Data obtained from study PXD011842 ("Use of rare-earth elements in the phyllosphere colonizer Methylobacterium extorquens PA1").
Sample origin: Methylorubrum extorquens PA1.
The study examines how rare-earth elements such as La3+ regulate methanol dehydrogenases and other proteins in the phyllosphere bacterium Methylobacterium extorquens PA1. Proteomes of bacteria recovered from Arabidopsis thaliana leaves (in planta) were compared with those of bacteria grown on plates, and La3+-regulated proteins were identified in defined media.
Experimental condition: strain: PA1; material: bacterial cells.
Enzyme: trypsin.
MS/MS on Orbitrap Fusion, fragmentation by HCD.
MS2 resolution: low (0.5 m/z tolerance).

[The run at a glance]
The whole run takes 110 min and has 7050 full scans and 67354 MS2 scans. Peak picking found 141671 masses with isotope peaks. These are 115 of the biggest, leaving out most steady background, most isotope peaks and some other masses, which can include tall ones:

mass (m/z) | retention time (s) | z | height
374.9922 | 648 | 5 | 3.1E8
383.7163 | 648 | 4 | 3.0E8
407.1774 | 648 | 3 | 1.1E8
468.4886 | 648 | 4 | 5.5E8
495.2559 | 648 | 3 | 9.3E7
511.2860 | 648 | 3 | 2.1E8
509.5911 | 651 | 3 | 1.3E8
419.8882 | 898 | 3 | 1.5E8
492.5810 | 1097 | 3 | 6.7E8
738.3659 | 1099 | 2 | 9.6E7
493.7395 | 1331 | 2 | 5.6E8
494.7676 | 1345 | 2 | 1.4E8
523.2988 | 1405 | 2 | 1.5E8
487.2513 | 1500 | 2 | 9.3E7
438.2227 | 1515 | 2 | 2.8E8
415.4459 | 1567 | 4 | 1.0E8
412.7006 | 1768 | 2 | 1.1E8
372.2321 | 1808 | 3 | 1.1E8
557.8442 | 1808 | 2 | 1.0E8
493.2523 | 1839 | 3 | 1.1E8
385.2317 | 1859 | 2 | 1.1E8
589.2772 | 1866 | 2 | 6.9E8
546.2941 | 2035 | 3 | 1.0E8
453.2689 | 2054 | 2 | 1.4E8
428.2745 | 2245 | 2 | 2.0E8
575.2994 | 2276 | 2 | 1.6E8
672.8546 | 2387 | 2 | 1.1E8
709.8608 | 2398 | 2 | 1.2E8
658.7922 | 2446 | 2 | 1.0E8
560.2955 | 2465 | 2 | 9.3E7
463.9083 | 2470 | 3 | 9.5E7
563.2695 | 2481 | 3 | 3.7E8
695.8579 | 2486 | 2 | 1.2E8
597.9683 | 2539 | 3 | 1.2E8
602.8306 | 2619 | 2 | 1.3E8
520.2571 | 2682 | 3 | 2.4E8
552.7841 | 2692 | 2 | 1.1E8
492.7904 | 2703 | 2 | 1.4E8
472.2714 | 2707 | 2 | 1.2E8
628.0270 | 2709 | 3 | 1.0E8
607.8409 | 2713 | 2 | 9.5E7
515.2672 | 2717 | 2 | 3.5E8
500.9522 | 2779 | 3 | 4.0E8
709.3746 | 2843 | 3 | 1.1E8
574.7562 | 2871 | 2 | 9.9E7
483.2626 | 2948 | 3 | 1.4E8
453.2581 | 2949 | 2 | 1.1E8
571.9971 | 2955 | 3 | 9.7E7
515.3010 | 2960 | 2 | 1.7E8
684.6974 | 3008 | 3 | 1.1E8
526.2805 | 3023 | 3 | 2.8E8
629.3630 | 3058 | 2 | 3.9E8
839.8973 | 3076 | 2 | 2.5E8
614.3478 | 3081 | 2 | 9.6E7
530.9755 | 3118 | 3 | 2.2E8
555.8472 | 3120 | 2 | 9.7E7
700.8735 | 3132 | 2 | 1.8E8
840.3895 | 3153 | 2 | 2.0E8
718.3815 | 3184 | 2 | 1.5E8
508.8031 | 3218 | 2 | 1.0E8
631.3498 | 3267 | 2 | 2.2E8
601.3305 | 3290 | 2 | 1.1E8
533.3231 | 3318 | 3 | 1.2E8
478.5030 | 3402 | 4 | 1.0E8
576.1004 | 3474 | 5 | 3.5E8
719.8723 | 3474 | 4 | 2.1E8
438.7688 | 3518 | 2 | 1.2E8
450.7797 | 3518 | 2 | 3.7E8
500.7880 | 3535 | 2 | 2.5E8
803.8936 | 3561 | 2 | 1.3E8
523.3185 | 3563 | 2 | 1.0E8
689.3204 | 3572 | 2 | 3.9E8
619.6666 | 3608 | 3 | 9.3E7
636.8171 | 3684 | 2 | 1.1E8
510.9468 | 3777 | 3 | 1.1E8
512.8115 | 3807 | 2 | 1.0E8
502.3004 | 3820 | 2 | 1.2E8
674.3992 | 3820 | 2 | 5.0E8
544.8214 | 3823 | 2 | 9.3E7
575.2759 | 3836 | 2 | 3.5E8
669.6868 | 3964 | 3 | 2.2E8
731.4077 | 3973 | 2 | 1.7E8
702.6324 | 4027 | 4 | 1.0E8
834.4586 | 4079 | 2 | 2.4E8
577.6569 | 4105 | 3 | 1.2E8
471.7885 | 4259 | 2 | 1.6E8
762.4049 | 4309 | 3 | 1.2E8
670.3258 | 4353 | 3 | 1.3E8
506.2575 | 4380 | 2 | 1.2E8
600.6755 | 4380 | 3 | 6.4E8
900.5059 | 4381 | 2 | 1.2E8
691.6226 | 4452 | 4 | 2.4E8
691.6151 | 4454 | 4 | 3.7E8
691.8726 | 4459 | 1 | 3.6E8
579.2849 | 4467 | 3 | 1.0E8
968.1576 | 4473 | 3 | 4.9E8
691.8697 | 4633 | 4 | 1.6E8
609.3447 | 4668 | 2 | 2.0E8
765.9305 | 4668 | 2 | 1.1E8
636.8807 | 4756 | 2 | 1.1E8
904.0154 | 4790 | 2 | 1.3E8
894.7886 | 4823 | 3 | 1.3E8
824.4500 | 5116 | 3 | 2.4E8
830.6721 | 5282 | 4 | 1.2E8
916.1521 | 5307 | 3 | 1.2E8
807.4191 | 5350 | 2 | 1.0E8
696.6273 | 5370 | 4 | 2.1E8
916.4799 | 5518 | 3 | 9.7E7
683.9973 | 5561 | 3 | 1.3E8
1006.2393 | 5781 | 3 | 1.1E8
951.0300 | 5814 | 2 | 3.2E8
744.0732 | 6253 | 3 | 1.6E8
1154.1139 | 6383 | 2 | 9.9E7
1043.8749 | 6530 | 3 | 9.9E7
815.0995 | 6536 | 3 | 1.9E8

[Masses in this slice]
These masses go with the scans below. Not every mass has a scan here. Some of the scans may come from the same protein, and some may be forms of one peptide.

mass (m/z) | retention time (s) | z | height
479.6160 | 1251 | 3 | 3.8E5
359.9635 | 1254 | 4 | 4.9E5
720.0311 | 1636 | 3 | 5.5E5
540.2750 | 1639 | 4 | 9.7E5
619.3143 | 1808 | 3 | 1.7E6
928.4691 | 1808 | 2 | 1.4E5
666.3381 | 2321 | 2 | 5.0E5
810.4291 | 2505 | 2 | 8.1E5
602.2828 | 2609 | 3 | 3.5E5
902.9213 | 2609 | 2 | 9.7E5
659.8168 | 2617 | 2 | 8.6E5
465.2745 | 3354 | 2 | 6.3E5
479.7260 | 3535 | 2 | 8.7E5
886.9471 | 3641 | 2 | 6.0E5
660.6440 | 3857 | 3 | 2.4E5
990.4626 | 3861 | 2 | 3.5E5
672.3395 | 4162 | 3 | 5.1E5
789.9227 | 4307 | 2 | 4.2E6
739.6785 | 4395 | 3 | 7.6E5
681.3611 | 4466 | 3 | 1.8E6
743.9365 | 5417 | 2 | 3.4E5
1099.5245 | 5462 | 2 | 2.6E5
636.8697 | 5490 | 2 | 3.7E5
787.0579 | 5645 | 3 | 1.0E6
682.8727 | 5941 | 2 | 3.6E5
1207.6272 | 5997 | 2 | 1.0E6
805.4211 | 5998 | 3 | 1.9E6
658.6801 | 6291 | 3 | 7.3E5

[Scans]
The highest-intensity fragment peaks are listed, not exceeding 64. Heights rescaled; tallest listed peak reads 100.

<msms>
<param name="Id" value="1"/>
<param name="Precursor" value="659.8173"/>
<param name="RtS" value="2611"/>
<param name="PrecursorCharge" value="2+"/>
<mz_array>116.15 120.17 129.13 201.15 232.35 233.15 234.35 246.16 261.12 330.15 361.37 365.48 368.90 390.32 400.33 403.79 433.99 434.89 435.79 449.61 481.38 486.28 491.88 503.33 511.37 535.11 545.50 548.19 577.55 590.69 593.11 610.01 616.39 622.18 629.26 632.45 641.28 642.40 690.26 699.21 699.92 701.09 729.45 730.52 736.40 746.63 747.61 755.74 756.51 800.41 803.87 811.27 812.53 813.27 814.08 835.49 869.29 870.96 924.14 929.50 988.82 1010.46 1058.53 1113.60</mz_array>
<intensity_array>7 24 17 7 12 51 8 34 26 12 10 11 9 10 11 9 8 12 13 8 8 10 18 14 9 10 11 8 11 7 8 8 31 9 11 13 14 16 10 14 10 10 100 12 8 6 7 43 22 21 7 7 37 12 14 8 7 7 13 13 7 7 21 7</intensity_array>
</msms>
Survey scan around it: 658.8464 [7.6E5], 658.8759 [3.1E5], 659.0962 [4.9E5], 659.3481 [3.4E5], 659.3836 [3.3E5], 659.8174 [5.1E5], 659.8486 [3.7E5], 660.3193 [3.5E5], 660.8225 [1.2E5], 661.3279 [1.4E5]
Putative peptide: LFEEAPEAADAR 99%
Matched peaks: 729.45 y7, 233.15 a2, 246.16 y2, 261.12 b2, 120.17 immonium F, 800.41 y8, 1058.53 y10, 503.33 y5, 632.45 y6, 929.50 y9, 730.52 y7 M+1, 365.48 y7++, 486.28 y5-NH3, 390.32 b3, 361.37 y3

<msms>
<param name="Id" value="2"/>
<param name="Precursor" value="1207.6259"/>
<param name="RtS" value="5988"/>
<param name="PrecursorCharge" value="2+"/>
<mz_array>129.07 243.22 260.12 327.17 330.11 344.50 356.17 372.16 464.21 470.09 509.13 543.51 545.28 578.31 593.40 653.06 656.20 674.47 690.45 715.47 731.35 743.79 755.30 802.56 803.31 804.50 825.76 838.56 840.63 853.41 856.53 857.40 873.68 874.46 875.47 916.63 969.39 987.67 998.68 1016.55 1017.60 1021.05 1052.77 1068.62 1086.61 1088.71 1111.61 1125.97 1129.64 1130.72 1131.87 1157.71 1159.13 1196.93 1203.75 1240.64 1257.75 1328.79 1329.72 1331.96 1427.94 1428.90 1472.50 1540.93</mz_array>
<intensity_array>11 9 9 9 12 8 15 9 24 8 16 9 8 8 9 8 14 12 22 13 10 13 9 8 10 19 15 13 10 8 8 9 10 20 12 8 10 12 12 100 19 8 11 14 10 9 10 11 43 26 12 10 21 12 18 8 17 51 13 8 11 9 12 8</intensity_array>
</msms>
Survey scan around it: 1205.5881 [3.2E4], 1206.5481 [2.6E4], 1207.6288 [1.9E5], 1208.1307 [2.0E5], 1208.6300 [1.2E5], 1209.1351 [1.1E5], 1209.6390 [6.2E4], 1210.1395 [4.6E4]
Putative peptide: SLLESSGEALVAQLPDNPEGFLK 99%
Matched peaks: 1016.55 y9, 1328.79 y12, 1129.64 y10, 1130.72 y10 M+1, 464.21 y4, 690.45 y6, 874.46 b9, 804.50 y7, 1017.60 y9 M+1, 1257.75 y11, 1068.62 b11-H2O, 1329.72 y12 M+1, 674.47 b7, 987.67 b10, 875.47 b9 M+1, 1427.94 y13, 129.07 y1-H2O, 1157.71 b12, 803.31 b8, 1086.61 b11, 1111.61 y10-H2O, 1428.90 y13 M+1, 243.22 y2-NH3, 593.40 y5, 260.12 y2, 1540.93 y14, 856.53 b9-H2O, 1240.64 y11-NH3

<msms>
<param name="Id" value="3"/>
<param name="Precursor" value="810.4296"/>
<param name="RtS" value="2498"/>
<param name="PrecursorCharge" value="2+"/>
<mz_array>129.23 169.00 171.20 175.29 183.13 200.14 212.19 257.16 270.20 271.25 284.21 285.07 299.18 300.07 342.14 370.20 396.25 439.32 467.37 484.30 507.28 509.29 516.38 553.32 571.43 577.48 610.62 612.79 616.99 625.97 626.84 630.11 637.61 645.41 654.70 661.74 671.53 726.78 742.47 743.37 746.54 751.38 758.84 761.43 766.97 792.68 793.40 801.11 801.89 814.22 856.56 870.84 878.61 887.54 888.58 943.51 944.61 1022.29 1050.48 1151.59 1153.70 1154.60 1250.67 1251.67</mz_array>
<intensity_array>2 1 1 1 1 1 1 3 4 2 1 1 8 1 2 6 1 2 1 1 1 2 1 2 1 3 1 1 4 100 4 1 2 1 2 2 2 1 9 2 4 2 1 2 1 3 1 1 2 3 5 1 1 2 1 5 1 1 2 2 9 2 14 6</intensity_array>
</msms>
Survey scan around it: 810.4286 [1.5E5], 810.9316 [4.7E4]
Putative peptide: LGQAPPLSNPEAAQAR 99%
Matched peaks: 625.97 y12++, 1250.67 y12, 742.47 y7, 1153.70 y11, 299.18 b3, 1251.67 y12 M+1, 370.20 b4, 856.56 y8, 943.51 y9, 616.99 y12-H2O++, 746.54 b8-H2O, 577.48 y11++, 743.37 y7 M+1, 1154.60 y11 M+1, 944.61 y9 M+1

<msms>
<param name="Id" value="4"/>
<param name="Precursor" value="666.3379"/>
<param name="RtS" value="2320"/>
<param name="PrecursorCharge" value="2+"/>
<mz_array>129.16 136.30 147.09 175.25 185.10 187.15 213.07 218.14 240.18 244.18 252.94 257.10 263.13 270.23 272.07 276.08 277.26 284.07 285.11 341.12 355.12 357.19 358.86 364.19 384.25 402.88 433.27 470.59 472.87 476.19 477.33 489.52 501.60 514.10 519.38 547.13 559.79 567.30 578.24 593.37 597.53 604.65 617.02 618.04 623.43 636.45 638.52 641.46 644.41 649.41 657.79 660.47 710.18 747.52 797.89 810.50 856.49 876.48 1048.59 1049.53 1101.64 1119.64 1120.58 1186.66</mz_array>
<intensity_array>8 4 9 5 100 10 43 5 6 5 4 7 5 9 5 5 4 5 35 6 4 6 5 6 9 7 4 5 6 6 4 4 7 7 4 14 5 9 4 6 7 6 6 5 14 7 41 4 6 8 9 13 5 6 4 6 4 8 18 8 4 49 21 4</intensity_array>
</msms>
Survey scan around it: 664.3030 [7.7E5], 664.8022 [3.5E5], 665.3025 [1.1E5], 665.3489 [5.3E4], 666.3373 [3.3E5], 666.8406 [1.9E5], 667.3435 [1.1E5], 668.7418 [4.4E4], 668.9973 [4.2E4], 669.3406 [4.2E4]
Putative peptide: VIAGDESLAEEAK 99%
Matched peaks: 185.10 a2, 1119.64 y11, 213.07 b2, 1120.58 y11 M+1, 1048.59 y10, 547.13 y5, 660.47 y6, 147.09 y1, 567.30 b6-H2O, 129.16 y1-H2O, 1049.53 y10 M+1, 876.48 y8, 747.52 y7, 341.12 b4, 644.41 a7, 617.02 y12++, 476.19 y4, 218.14 y2, 856.49 b9, 1101.64 y11-H2O

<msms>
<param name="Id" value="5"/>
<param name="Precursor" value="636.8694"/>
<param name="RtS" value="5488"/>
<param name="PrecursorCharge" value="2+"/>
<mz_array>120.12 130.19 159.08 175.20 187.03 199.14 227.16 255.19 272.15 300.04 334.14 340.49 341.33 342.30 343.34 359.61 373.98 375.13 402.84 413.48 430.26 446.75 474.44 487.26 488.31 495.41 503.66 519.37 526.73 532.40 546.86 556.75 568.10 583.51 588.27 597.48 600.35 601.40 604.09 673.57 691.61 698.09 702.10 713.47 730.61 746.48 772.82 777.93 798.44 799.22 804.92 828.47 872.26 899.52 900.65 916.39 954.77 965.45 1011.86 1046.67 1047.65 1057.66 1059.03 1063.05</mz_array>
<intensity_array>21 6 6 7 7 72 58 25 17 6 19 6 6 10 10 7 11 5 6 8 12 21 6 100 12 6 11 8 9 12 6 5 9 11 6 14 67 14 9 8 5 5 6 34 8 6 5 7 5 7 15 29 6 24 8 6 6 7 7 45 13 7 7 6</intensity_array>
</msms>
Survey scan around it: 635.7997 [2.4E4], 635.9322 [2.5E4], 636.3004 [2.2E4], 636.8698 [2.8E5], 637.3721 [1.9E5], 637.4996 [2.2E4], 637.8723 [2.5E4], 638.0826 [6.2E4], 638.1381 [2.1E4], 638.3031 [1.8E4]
Putative peptide: LLFADLLGSAPR 99%
Matched peaks: 487.26 y5, 199.14 a2, 600.35 y6, 227.16 b2, 1046.67 y10, 713.47 y7, 828.47 y8, 255.19 y2-NH3, 899.52 y9, 120.12 immonium F, 272.15 y2, 601.40 y6 M+1, 1047.65 y10 M+1, 488.31 y5 M+1, 532.40 a5, 430.26 y4, 900.65 y9 M+1, 175.20 y1

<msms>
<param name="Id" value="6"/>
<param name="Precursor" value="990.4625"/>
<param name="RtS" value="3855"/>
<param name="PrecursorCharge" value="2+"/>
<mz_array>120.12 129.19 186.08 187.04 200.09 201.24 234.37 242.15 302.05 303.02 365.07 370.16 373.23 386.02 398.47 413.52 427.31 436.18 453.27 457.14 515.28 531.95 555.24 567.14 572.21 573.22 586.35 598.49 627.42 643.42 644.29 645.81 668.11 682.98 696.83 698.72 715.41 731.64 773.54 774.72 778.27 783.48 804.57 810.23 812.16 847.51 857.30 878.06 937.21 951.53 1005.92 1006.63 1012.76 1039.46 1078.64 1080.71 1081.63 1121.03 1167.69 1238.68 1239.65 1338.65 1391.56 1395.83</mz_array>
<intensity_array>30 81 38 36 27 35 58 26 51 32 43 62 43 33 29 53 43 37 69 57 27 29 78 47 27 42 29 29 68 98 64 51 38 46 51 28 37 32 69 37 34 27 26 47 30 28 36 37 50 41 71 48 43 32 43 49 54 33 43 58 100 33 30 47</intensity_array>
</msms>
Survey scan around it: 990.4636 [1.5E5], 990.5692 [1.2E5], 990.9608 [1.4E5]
Putative peptide: DGEAQAAVSAGNTGALMAMSK 99%
Matched peaks: 643.42 b7, 129.19 y1-H2O, 555.24 b6-NH3, 1238.68 y13, 234.37 y2, 302.05 b3, 1080.71 y11, 567.14 y5, 373.23 b4, 365.07 y3, 436.18 y4, 531.95 y11-H2O++, 572.21 b6, 804.57 y17++

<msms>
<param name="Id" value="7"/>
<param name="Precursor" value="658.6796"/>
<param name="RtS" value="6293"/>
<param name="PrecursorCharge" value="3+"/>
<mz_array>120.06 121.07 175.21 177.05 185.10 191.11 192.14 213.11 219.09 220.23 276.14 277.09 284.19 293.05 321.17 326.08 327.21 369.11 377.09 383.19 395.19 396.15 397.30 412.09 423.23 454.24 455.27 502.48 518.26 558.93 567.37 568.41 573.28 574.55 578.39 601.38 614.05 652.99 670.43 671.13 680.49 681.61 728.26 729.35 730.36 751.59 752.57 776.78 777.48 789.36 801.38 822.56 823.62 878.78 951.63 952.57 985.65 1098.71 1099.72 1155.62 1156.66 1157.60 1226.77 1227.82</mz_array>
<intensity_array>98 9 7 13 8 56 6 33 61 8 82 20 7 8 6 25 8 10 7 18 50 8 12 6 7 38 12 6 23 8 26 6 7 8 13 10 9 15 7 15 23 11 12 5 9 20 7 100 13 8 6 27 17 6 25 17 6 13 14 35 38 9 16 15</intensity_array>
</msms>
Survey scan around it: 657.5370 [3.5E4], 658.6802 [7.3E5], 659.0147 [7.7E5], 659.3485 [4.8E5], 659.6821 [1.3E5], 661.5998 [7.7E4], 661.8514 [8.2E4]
Putative peptide: FAGFPDLAGFEAALLAHAR 99%
Matched peaks: 776.78 y15++, 120.06 immonium F, 276.14 b3, 219.09 b2, 191.11 a2, 454.24 y4, 1155.62 y11, 822.56 y8, 567.37 y5, 951.63 y9, 680.49 y6, 518.26 y15+++, 751.59 y7, 383.19 y3, 823.62 y8 M+1, 952.57 y9 M+1, 1226.77 y12, 1227.82 y12 M+1, 652.99 parent-H2O+++, 578.39 y11++, 1098.71 y10, 728.26 y14++, 455.27 y4 M+1, 681.61 y6 M+1, 614.05 y12++, 730.36 b7-H2O, 752.57 y7 M+1, 175.21 y1, 670.43 y13++, 284.19 y5++, 423.23 b4, 801.38 b8-H2O, 878.78 y17++, 568.41 y5 M+1

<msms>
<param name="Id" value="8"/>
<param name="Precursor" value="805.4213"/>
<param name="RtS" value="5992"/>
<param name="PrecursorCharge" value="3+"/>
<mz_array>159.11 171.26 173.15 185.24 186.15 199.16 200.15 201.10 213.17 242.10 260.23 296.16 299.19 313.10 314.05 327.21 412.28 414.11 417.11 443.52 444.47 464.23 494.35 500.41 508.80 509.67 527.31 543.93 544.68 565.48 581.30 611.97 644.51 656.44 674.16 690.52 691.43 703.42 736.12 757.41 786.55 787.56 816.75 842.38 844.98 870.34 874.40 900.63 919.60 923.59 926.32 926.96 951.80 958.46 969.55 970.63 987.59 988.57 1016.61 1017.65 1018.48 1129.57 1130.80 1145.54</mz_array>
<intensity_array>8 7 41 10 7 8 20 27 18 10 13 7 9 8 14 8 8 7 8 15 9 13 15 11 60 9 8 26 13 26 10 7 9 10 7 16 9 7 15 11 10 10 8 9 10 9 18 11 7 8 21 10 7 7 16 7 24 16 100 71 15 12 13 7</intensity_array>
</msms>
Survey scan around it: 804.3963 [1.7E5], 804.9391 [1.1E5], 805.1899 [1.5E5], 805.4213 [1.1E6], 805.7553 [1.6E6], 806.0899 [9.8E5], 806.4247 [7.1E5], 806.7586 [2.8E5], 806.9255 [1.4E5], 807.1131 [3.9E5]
The same neutral mass as scan 2, in a different charge state and at about the same time. Shared peaks include scan 2's b7, b9, b10, y2, y4, y6, y9 and y10.
Putative peptide: SLLESSGEALVAQLPDNPEGFLK 99%
Matched peaks: 1016.61 y9, 1017.65 y9 M+1, 508.80 y9++, 173.15 a2, 201.10 b2, 565.48 y10++, 543.93 b11++, 987.59 b10, 874.40 b9, 690.52 y6, 988.57 b10 M+1, 969.55 b10-H2O, 314.05 b3, 464.23 y4, 260.23 y2, 1129.57 y10, 242.10 y2-H2O, 691.43 y6 M+1, 919.60 y8, 296.16 b3-H2O, 970.63 b10-H2O M+1, 674.16 b7

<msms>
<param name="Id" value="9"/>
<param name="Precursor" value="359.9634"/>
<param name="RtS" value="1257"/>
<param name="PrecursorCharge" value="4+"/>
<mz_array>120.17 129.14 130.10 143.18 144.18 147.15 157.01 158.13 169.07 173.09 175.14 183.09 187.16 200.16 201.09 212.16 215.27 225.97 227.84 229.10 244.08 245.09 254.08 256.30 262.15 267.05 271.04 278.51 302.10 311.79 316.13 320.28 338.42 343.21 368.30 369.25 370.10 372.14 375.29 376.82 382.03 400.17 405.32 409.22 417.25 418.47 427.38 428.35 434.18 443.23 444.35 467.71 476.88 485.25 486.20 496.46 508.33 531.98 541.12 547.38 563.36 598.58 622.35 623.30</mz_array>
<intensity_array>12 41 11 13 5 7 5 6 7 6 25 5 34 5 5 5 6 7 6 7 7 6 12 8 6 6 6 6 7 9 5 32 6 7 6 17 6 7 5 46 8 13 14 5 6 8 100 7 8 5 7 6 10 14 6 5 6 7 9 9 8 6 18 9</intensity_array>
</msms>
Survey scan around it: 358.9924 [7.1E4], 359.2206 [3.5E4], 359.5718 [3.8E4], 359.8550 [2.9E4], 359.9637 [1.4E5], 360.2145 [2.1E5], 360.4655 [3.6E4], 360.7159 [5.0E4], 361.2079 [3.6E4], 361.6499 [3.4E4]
Putative peptide: LKDAGVTINRPPR 99%
Matched peaks: 427.38 y7++, 376.82 y6++, 320.28 y5++, 175.14 y1, 622.35 y5-NH3, 369.25 y3, 485.25 b5, 400.17 b8++ or a4, 254.08 y2-H2O, 476.88 y8++, 541.12 y10++, 623.30 y5-NH3 M+1, 418.47 y7-H2O++, 486.20 b5 M+1, 370.10 y3 M+1

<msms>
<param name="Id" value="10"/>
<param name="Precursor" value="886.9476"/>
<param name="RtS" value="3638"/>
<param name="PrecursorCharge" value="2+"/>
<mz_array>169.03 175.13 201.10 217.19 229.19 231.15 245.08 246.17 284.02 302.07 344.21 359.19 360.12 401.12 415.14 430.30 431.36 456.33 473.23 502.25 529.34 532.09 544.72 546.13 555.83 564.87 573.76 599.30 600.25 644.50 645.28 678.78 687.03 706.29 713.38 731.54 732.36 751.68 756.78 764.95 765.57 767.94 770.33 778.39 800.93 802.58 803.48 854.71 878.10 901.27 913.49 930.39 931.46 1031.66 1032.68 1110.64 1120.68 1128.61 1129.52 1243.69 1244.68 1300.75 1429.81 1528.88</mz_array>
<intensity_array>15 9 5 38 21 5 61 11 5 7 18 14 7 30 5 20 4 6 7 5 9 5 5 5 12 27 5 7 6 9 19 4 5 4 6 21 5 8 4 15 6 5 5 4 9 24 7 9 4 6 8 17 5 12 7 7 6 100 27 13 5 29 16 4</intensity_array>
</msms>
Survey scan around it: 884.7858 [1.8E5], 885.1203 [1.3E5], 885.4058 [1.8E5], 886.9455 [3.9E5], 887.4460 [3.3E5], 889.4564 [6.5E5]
Putative peptide: LMVEGDPTQASDVALAR 99%
Matched peaks: 1128.61 y11, 245.08 b2, 217.19 a2, 1300.75 y13, 564.87 y11++, 802.58 y8, 229.19 y2-NH3, 731.54 y7, 430.30 y4, 645.28 b6, 344.21 b3, 930.39 y9, 1429.81 y14, 764.95 y15++, 359.19 y3, 1243.69 y12, 1031.66 y10, 555.83 y11-H2O++, 529.34 y5, 175.13 y1, 644.50 y6, 913.49 y9-NH3, 473.23 b4, 1032.68 y10 M+1, 803.48 y8 M+1, 1110.64 y11-H2O, 713.38 y7-H2O, 502.25 a5, 732.36 y7 M+1, 931.46 y9 M+1, 1528.88 y15, 878.10 parent-H2O++, 431.36 y4 M+1

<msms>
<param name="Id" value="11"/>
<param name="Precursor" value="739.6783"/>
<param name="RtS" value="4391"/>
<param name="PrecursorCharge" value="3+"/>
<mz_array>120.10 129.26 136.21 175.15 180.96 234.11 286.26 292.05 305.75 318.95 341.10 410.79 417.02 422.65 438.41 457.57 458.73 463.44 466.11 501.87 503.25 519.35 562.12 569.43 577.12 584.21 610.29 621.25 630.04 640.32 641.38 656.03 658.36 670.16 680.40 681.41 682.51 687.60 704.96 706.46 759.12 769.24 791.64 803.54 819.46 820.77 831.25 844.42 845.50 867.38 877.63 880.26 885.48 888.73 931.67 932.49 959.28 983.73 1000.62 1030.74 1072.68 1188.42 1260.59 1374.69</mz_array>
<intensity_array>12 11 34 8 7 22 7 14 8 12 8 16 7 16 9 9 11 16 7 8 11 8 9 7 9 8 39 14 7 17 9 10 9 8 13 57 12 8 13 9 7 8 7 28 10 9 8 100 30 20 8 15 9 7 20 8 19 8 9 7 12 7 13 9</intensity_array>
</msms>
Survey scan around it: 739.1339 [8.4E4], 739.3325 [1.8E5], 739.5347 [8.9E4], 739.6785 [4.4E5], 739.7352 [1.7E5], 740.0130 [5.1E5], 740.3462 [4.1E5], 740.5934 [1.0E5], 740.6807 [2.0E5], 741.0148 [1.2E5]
Putative peptide: NFGHLAYQVDDIYAFC[+57.0215]QR 99%
Matched peaks: 844.42 y6, 681.41 y5, 610.29 y4, 136.21 immonium Y, 845.50 y6 M+1, 803.54 b7, 234.11 a2, 931.67 b8, 640.32 b6, 463.44 y3, 1260.59 b11, 1072.68 y8, 120.10 immonium F, 682.51 y5 M+1, 641.38 b6 M+1, 305.75 y4++, 175.15 y1, 341.10 y5++, 769.24 b13++, 932.49 b8 M+1, 687.60 b12++, 286.26 y2-NH3, 1030.74 b9, 569.43 b5

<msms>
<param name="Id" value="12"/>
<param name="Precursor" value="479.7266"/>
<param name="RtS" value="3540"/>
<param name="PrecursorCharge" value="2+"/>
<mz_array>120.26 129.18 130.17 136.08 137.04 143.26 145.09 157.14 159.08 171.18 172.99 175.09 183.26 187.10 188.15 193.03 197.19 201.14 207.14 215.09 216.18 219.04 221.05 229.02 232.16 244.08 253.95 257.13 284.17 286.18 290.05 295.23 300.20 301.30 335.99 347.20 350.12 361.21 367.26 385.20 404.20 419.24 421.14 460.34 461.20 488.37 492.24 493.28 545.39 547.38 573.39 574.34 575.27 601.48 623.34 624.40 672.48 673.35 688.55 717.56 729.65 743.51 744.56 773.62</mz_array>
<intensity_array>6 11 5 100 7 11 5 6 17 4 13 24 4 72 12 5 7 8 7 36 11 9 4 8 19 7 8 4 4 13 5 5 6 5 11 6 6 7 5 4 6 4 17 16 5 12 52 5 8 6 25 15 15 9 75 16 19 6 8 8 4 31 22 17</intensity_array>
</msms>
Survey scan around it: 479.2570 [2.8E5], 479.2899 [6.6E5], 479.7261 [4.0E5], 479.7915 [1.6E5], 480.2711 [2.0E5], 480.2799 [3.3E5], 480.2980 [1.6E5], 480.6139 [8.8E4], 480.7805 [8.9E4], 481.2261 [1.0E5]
Putative peptide: DGYMAFVR 98%
Matched peaks: 136.08 immonium Y, 623.34 y5, 492.24 y4, 175.09 y1, 421.14 y3, 624.40 y5 M+1, 172.99 b2, 335.99 b3, 404.20 y3-NH3, 157.14 y1-H2O, 145.09 a2, 493.28 y4 M+1, 257.13 y2-NH3

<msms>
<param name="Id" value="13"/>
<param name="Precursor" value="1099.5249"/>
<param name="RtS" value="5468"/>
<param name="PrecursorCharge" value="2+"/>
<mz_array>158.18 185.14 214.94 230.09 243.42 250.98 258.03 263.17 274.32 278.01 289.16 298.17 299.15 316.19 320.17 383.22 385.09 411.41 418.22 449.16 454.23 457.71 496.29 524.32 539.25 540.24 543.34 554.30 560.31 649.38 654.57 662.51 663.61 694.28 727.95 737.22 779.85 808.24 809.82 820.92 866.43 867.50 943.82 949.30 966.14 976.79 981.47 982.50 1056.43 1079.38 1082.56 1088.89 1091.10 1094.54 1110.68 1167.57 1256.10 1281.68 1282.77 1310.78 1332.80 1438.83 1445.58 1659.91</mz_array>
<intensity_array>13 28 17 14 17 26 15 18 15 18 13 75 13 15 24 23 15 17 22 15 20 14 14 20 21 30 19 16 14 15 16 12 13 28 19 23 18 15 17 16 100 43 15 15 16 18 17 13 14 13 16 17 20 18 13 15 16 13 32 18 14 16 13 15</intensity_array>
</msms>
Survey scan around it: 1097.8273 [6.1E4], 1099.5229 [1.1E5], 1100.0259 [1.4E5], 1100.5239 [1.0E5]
Putative peptide: SPLIELTYNWDPETYSGGR 99%
Matched peaks: 866.43 y8, 298.17 b3, 867.50 y8 M+1, 540.24 b5, 185.14 b2, 383.22 a4, 539.25 y5, 981.47 y9, 411.41 b4, 1659.91 b14, 1167.57 y10, 1332.80 b11, 1281.68 y11, 289.16 y3, 982.50 y9 M+1, 158.18 y1-NH3

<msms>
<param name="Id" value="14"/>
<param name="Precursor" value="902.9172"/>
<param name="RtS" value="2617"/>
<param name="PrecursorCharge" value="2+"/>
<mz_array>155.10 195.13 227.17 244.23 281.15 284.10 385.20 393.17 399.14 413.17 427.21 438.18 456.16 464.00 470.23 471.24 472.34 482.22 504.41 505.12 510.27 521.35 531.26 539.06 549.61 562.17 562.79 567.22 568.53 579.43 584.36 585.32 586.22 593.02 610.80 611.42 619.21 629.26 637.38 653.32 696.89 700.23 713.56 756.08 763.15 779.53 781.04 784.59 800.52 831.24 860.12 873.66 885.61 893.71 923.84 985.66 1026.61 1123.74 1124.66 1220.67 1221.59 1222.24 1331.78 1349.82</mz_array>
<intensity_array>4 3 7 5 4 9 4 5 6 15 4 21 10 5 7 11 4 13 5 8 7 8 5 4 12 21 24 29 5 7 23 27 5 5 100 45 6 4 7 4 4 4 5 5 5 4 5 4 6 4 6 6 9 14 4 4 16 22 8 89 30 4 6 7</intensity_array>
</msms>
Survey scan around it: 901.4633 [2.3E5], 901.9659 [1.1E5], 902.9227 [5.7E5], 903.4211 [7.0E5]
Putative peptide: GDGPEEPPPETDLPAQR 90%
Matched peaks: 610.80 y11++, 1220.67 y11, 567.22 b6-H2O, 585.32 b6, 584.36 y5, 1123.74 y10, 438.18 b5-H2O, 562.17 y10++, 1026.61 y9, 893.71 parent-H2O++, 471.24 y4, 456.16 b5, 1124.66 y10 M+1, 1349.82 y12, 800.52 y7, 1331.78 y12-H2O, 586.22 b6 M+1, 155.10 b2-H2O, 472.34 y4 M+1

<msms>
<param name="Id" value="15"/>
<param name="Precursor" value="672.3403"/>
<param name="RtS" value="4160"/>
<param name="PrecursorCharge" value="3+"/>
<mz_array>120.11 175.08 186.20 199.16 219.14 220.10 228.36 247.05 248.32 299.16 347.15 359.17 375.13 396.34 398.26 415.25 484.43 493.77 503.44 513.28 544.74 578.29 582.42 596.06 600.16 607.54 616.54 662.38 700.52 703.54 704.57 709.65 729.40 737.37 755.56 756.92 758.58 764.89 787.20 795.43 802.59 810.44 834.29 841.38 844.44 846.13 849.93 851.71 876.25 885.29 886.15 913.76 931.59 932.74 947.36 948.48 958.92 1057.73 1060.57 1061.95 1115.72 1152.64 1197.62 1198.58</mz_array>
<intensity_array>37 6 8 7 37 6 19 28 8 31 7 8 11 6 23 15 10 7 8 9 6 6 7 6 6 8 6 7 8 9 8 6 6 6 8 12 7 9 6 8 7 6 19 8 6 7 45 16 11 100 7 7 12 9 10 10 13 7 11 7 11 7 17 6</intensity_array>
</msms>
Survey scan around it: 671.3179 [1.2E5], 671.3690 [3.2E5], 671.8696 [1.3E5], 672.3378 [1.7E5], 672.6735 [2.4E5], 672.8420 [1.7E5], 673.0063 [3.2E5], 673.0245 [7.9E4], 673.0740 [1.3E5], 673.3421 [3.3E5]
Putative peptide: VFAGLQAMHEEVEATGLGR 99%
Matched peaks: 885.29 y17++, 120.11 immonium F, 219.14 a2, 247.05 b2, 1197.62 y11, 958.92 y18++, 756.92 b14++, 931.59 y9, 876.25 y17-H2O++, 375.13 b4, 1060.57 y10, 703.54 y7, 932.74 y9 M+1, 607.54 b11++, 503.44 y5, 700.52 y13++, 802.59 y8, 616.54 b6, 175.08 y1, 1198.58 y11 M+1

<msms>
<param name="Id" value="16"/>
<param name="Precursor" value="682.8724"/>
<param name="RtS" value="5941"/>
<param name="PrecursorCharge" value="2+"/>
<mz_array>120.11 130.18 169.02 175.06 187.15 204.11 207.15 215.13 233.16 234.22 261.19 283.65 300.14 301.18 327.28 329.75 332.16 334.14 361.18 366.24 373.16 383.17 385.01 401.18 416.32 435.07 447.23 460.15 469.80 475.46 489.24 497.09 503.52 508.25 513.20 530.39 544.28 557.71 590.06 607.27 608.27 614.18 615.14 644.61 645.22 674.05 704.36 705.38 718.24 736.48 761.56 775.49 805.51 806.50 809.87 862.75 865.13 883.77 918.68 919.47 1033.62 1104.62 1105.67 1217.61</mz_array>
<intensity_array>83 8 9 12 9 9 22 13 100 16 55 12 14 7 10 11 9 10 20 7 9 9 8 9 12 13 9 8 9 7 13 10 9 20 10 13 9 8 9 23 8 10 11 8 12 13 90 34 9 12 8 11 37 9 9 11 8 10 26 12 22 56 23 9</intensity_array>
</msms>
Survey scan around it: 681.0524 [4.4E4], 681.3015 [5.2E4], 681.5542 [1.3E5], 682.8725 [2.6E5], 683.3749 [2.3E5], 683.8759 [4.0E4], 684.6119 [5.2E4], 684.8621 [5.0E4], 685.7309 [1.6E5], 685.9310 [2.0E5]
Putative peptide: FLADLTPFVWR 99%
Matched peaks: 233.16 a2, 704.36 y5, 1104.62 y9, 261.19 b2, 805.51 y6, 705.38 y5 M+1, 918.68 y7, 607.27 y4, 1105.67 y9 M+1, 1033.62 y8, 361.18 y2, 674.05 parent-H2O++, 175.06 y1, 1217.61 y10, 332.16 b3, 806.50 y6 M+1, 447.23 b4, 460.15 y3 or y7++, 608.27 y4 M+1

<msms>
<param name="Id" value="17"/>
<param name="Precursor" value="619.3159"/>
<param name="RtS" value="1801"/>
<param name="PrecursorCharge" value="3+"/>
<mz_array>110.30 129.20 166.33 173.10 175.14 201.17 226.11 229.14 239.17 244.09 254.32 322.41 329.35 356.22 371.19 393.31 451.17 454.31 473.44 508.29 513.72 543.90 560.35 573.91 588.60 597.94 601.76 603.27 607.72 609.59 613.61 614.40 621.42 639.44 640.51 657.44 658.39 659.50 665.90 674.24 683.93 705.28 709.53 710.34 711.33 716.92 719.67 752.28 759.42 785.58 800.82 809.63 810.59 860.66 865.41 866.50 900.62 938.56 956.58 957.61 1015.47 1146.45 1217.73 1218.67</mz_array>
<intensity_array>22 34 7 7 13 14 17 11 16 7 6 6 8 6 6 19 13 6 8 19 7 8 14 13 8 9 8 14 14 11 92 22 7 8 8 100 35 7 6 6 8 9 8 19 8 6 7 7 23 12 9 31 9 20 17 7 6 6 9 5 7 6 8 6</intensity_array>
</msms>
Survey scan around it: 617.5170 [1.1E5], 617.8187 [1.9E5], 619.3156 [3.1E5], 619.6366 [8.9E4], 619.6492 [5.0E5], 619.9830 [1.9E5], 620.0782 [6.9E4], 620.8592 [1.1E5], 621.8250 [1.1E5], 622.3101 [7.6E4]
Putative peptide: HTTVSIAMDDKPSQAVR 99%
Matched peaks: 657.44 y6, 613.61 parent-H2O+++, 658.39 y6 M+1, 809.63 y15++, 393.31 y7++, 710.34 b7, 508.29 y9++ or b5-H2O, 239.17 b2, 560.35 y5, 451.17 y8++, 573.91 y10++ or y16+++, 175.14 y1, 785.58 y7, 609.59 y11++, 956.58 b9, 709.53 y13++, 329.35 y6++, 711.33 b7 M+1, 1217.73 y11, 621.42 b6-H2O, 173.10 y3++, 1015.47 y9, 1146.45 y10, 1218.67 y11 M+1, 665.90 y12++, 938.56 b9-H2O, 900.62 y8, 957.61 b9 M+1

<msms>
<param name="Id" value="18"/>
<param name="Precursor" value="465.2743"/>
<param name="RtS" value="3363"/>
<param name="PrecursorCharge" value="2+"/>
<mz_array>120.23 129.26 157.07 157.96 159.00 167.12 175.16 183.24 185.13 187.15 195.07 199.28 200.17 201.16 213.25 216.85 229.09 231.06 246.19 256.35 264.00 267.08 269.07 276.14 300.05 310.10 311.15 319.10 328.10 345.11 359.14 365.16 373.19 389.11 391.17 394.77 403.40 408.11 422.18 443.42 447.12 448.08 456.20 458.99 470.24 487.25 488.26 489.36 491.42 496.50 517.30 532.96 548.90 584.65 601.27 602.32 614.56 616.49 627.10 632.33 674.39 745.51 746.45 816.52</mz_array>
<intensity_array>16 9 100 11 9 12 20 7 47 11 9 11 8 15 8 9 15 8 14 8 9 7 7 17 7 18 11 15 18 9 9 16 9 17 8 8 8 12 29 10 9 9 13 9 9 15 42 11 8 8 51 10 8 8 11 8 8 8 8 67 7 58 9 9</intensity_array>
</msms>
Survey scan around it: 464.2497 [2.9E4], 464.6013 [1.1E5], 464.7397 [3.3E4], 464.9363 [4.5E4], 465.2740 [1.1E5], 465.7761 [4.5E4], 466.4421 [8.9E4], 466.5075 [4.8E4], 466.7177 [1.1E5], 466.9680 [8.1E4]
Putative peptide: ALLDQLTR 99%
Matched peaks: 157.07 a2 or y1-H2O, 632.33 y5, 745.51 y6, 517.30 y4, 185.13 b2, 175.16 y1, 276.14 y2, 389.11 y3, 456.20 parent-H2O++, 167.12 b2-H2O, 373.19 y6++, 746.45 y6 M+1

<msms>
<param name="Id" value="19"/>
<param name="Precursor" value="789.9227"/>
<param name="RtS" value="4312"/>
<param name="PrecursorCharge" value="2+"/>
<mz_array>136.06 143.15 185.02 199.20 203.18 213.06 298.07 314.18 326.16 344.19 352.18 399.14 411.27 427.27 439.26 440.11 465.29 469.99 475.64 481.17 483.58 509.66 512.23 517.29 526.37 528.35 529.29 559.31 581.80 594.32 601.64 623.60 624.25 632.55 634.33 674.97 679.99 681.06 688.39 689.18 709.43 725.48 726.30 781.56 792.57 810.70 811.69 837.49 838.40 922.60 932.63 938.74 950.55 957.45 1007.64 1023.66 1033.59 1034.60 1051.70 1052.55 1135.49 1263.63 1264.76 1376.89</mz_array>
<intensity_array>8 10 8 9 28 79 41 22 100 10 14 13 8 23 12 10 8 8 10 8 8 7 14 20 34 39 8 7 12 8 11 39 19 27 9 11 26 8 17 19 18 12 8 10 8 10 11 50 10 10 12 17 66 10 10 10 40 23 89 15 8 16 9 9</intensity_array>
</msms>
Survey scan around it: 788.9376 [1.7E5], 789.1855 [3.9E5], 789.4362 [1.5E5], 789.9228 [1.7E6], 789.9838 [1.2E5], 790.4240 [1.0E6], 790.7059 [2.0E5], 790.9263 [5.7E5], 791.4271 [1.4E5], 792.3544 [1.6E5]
Putative peptide: ITHLEDQITPDIIA 99%
Matched peaks: 1051.70 b9, 950.55 b8, 837.49 b7, 1033.59 b9-H2O, 528.35 y5, 526.37 b9++, 203.18 y2, 632.55 b11++, 709.43 b6, 1263.63 b11, 1052.55 b9 M+1, 352.18 b3, 838.40 b7 M+1, 1264.76 b11 M+1, 1376.89 b12, 465.29 b4, 594.32 b5, 529.29 y5 M+1

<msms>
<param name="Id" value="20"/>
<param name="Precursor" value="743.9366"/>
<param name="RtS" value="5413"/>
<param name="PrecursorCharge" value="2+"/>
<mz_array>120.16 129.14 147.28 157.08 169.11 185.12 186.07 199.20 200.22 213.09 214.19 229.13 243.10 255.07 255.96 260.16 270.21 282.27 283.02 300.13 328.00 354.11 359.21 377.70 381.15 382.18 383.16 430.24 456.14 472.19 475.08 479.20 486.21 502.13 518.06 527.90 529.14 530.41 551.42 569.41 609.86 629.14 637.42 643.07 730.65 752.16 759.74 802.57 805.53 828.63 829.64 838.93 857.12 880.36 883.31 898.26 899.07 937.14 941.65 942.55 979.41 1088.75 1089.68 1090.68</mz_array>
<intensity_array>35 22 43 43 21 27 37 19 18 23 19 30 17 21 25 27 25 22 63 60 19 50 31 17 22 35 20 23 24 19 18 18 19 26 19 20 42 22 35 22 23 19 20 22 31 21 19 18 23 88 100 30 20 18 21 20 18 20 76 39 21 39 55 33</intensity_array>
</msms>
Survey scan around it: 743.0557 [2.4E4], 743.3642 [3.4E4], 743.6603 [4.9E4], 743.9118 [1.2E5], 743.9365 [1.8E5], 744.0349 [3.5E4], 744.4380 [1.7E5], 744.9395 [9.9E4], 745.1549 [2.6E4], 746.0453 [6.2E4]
Putative peptide: ANGGVFLGLEGIVIK 99%
Matched peaks: 829.64 b9, 828.63 y8, 941.65 y9, 300.13 b4, 147.28 y1, 529.14 y5 or b6-NH3, 942.55 y9 M+1, 1088.75 y10, 186.07 b2, 382.18 b5-NH3, 120.16 immonium F, 359.21 y3, 260.16 y2, 129.14 y1-H2O, 381.15 b5-H2O, 282.27 b4-H2O, 169.11 b2-NH3, 472.19 y4, 243.10 b3

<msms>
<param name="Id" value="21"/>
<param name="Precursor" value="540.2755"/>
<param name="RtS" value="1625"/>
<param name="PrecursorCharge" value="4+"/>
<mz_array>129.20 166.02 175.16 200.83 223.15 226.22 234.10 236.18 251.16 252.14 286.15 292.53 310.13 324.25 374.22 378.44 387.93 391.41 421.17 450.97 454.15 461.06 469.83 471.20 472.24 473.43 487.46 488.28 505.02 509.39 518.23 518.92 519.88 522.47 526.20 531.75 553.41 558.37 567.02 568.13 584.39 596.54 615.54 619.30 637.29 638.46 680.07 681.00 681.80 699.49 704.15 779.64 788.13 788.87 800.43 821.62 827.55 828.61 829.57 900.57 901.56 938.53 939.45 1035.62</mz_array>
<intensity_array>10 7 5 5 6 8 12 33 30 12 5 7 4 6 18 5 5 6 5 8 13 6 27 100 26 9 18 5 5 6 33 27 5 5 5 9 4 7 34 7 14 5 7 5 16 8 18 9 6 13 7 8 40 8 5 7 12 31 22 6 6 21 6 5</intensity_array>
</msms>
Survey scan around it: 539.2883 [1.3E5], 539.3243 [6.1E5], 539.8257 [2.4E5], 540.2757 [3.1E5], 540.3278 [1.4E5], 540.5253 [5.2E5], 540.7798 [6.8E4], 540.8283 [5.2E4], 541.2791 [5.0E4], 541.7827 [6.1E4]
Compared with scan 14, this peptide measures about 353.25 Da heavier. Shared peaks include scan 14's y4, y5 and y7. Shifted by that mass: scan 14's b6 to 938.53 (b9 here).
Putative peptide: KPKGDGPEEPPPETDLPAQR 99%
Matched peaks: 471.20 y4, 788.13 b15++, 567.02 b11++, 518.23 b10++, 236.18 y4++, 469.83 b9++, 472.24 y4 M+1, 938.53 b9, 487.46 b14+++, 680.07 b13++, 374.22 y3, 584.39 y5, 699.49 y6, 226.22 b2, 615.54 b12++, 939.45 b9 M+1, 1035.62 b10, 286.15 y2-NH3, 526.20 b5, 800.43 y7, 175.16 y1

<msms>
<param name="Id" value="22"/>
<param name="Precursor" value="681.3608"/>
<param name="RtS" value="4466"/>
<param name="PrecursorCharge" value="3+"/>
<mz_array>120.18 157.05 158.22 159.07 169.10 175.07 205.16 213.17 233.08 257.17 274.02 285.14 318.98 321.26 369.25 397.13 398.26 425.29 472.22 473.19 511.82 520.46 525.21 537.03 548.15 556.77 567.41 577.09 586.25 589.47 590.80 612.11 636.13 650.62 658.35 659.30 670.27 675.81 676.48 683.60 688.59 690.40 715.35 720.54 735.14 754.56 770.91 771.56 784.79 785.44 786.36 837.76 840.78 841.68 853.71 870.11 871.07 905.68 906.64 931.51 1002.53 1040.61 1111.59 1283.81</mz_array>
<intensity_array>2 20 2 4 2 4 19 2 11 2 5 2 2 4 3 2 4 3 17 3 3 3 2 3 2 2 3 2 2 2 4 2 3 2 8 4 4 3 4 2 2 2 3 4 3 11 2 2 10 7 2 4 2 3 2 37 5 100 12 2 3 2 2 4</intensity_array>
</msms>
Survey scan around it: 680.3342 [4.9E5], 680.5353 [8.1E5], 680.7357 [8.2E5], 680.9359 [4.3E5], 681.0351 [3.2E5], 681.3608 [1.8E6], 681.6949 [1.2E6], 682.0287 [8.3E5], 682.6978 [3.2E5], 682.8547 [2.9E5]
Putative peptide: TMAGIERPAIAC[+57.0215]LWPTVR 99%
Matched peaks: 905.68 y16++, 870.11 y15++, 157.05 y1-H2O, 205.16 a2, 472.22 y4, 233.08 b2, 754.56 y6-NH3, 784.79 y13++, 658.35 y5, 720.54 y12++, 159.07 immonium W, 175.07 y1, 659.30 y5 M+1, 1283.81 y11, 1002.53 y8, 841.68 y14++, 473.19 y4 M+1, 1111.59 b11, 931.51 y7, 257.17 y2-NH3, 771.56 y6, 1040.61 b10

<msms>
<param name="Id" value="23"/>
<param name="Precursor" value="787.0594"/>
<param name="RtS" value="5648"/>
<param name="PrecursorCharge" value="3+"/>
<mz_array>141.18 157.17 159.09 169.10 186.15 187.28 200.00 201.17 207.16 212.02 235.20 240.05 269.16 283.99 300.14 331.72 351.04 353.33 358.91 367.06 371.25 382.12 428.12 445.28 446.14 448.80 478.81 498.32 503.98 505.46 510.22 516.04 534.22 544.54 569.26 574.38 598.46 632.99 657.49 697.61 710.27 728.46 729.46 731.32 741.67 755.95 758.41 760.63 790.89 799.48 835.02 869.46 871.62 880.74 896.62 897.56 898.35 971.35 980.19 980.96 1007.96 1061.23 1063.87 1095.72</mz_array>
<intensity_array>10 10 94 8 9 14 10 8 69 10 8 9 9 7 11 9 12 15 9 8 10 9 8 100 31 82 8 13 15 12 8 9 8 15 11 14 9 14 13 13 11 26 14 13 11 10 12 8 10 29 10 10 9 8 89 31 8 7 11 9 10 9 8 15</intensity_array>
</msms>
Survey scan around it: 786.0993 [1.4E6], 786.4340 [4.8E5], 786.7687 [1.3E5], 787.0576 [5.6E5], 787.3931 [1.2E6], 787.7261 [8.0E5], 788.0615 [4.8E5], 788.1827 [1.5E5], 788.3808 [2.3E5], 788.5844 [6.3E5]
Putative peptide: no peptide assigned

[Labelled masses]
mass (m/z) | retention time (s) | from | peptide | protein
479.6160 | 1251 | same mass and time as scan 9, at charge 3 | LKDAGVTINRPPR | Lactoylglutathione lyase (A0A1S1P438)
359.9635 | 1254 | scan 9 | LKDAGVTINRPPR | Lactoylglutathione lyase (A0A1S1P438)
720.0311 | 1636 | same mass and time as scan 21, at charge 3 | KPKGDGPEEPPPETDLPAQR | Colicin V synthesis protein (A0A1S1P762)
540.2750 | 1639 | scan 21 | KPKGDGPEEPPPETDLPAQR | Colicin V synthesis protein (A0A1S1P762)
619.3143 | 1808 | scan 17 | HTTVSIAMDDKPSQAVR | plsX
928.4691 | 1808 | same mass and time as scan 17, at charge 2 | HTTVSIAMDDKPSQAVR | plsX
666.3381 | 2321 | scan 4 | VIAGDESLAEEAK | glnE
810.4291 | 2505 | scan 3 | LGQAPPLSNPEAAQAR | glnE
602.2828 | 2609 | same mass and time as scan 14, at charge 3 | GDGPEEPPPETDLPAQR | Colicin V synthesis protein (A0A1S1P762)
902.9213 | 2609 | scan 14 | GDGPEEPPPETDLPAQR | Colicin V synthesis protein (A0A1S1P762)
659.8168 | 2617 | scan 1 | LFEEAPEAADAR | glnE
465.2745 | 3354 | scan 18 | ALLDQLTR | Glucans biosynthesis glucosyltransferase H (A0A2N9AMA7)
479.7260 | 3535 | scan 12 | DGYMAFVR | Lactoylglutathione lyase (A0A1S1P438)
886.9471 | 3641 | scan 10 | LMVEGDPTQASDVALAR | glnE
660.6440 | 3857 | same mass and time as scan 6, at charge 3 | DGEAQAAVSAGNTGALMAMSK | plsX
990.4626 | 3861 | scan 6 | DGEAQAAVSAGNTGALMAMSK | plsX
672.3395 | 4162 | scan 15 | VFAGLQAMHEEVEATGLGR | Glucans biosynthesis glucosyltransferase H (A0A2N9AMA7)
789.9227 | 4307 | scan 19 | ITHLEDQITPDIIA | DUF465 domain-containing protein (A0A2N9ATD1)
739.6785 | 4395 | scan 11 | NFGHLAYQVDDIYAFC[+57.0215]QR | Lactoylglutathione lyase (A0A1S1P438)
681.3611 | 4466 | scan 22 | TMAGIERPAIAC[+57.0215]LWPTVR | plsX
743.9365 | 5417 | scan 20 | ANGGVFLGLEGIVIK | plsX
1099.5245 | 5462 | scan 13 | SPLIELTYNWDPETYSGGR | Lactoylglutathione lyase (A0A1S1P438)
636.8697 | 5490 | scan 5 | LLFADLLGSAPR | glnE
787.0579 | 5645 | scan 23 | no label | -
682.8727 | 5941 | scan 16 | FLADLTPFVWR | glnE
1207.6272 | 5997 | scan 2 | SLLESSGEALVAQLPDNPEGFLK | Colicin V synthesis protein (A0A1S1P762)
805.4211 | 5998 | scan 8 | SLLESSGEALVAQLPDNPEGFLK | Colicin V synthesis protein (A0A1S1P762)
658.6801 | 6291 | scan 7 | FAGFPDLAGFEAALLAHAR | glnE

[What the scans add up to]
- Scans 1, 3, 4, 5, 7, 10 and 16: 7 peptides of Bifunctional glutamine synthetase adenylyltransferase/adenylyl-removing enzyme (glnE, B7KZ36, Methylorubrum extorquens). These scans cover residues 22-37, 82-93, 304-314, 440-458, 580-591, 812-824 and 933-949 of its 985 residues.
- Scans 2, 8, 14 and 21: 3 peptides of Colicin V synthesis protein (BK022_08990, A0A1S1P762, Methylorubrum extorquens). These scans cover residues 142-164 and 168-187 of its 197 residues.
- Scans 6, 17, 20 and 22: 4 peptides of Phosphate acyltransferase (plsX, A0A2N9AT42, Methylorubrum extorquens). These scans cover residues 64-80, 97-117, 122-139 and 288-302 of its 352 residues.
- Scans 9, 11, 12 and 13: 4 peptides of Lactoylglutathione lyase (BK022_19725, A0A1S1P438, Methylorubrum extorquens). These scans cover residues 58-115 of its 146 residues.
- Scans 15 and 18: 2 peptides of Glucans biosynthesis glucosyltransferase H (TK0001_1867, A0A2N9AMA7, Methylorubrum extorquens). These scans cover residues 155-173 and 713-720 of its 724 residues.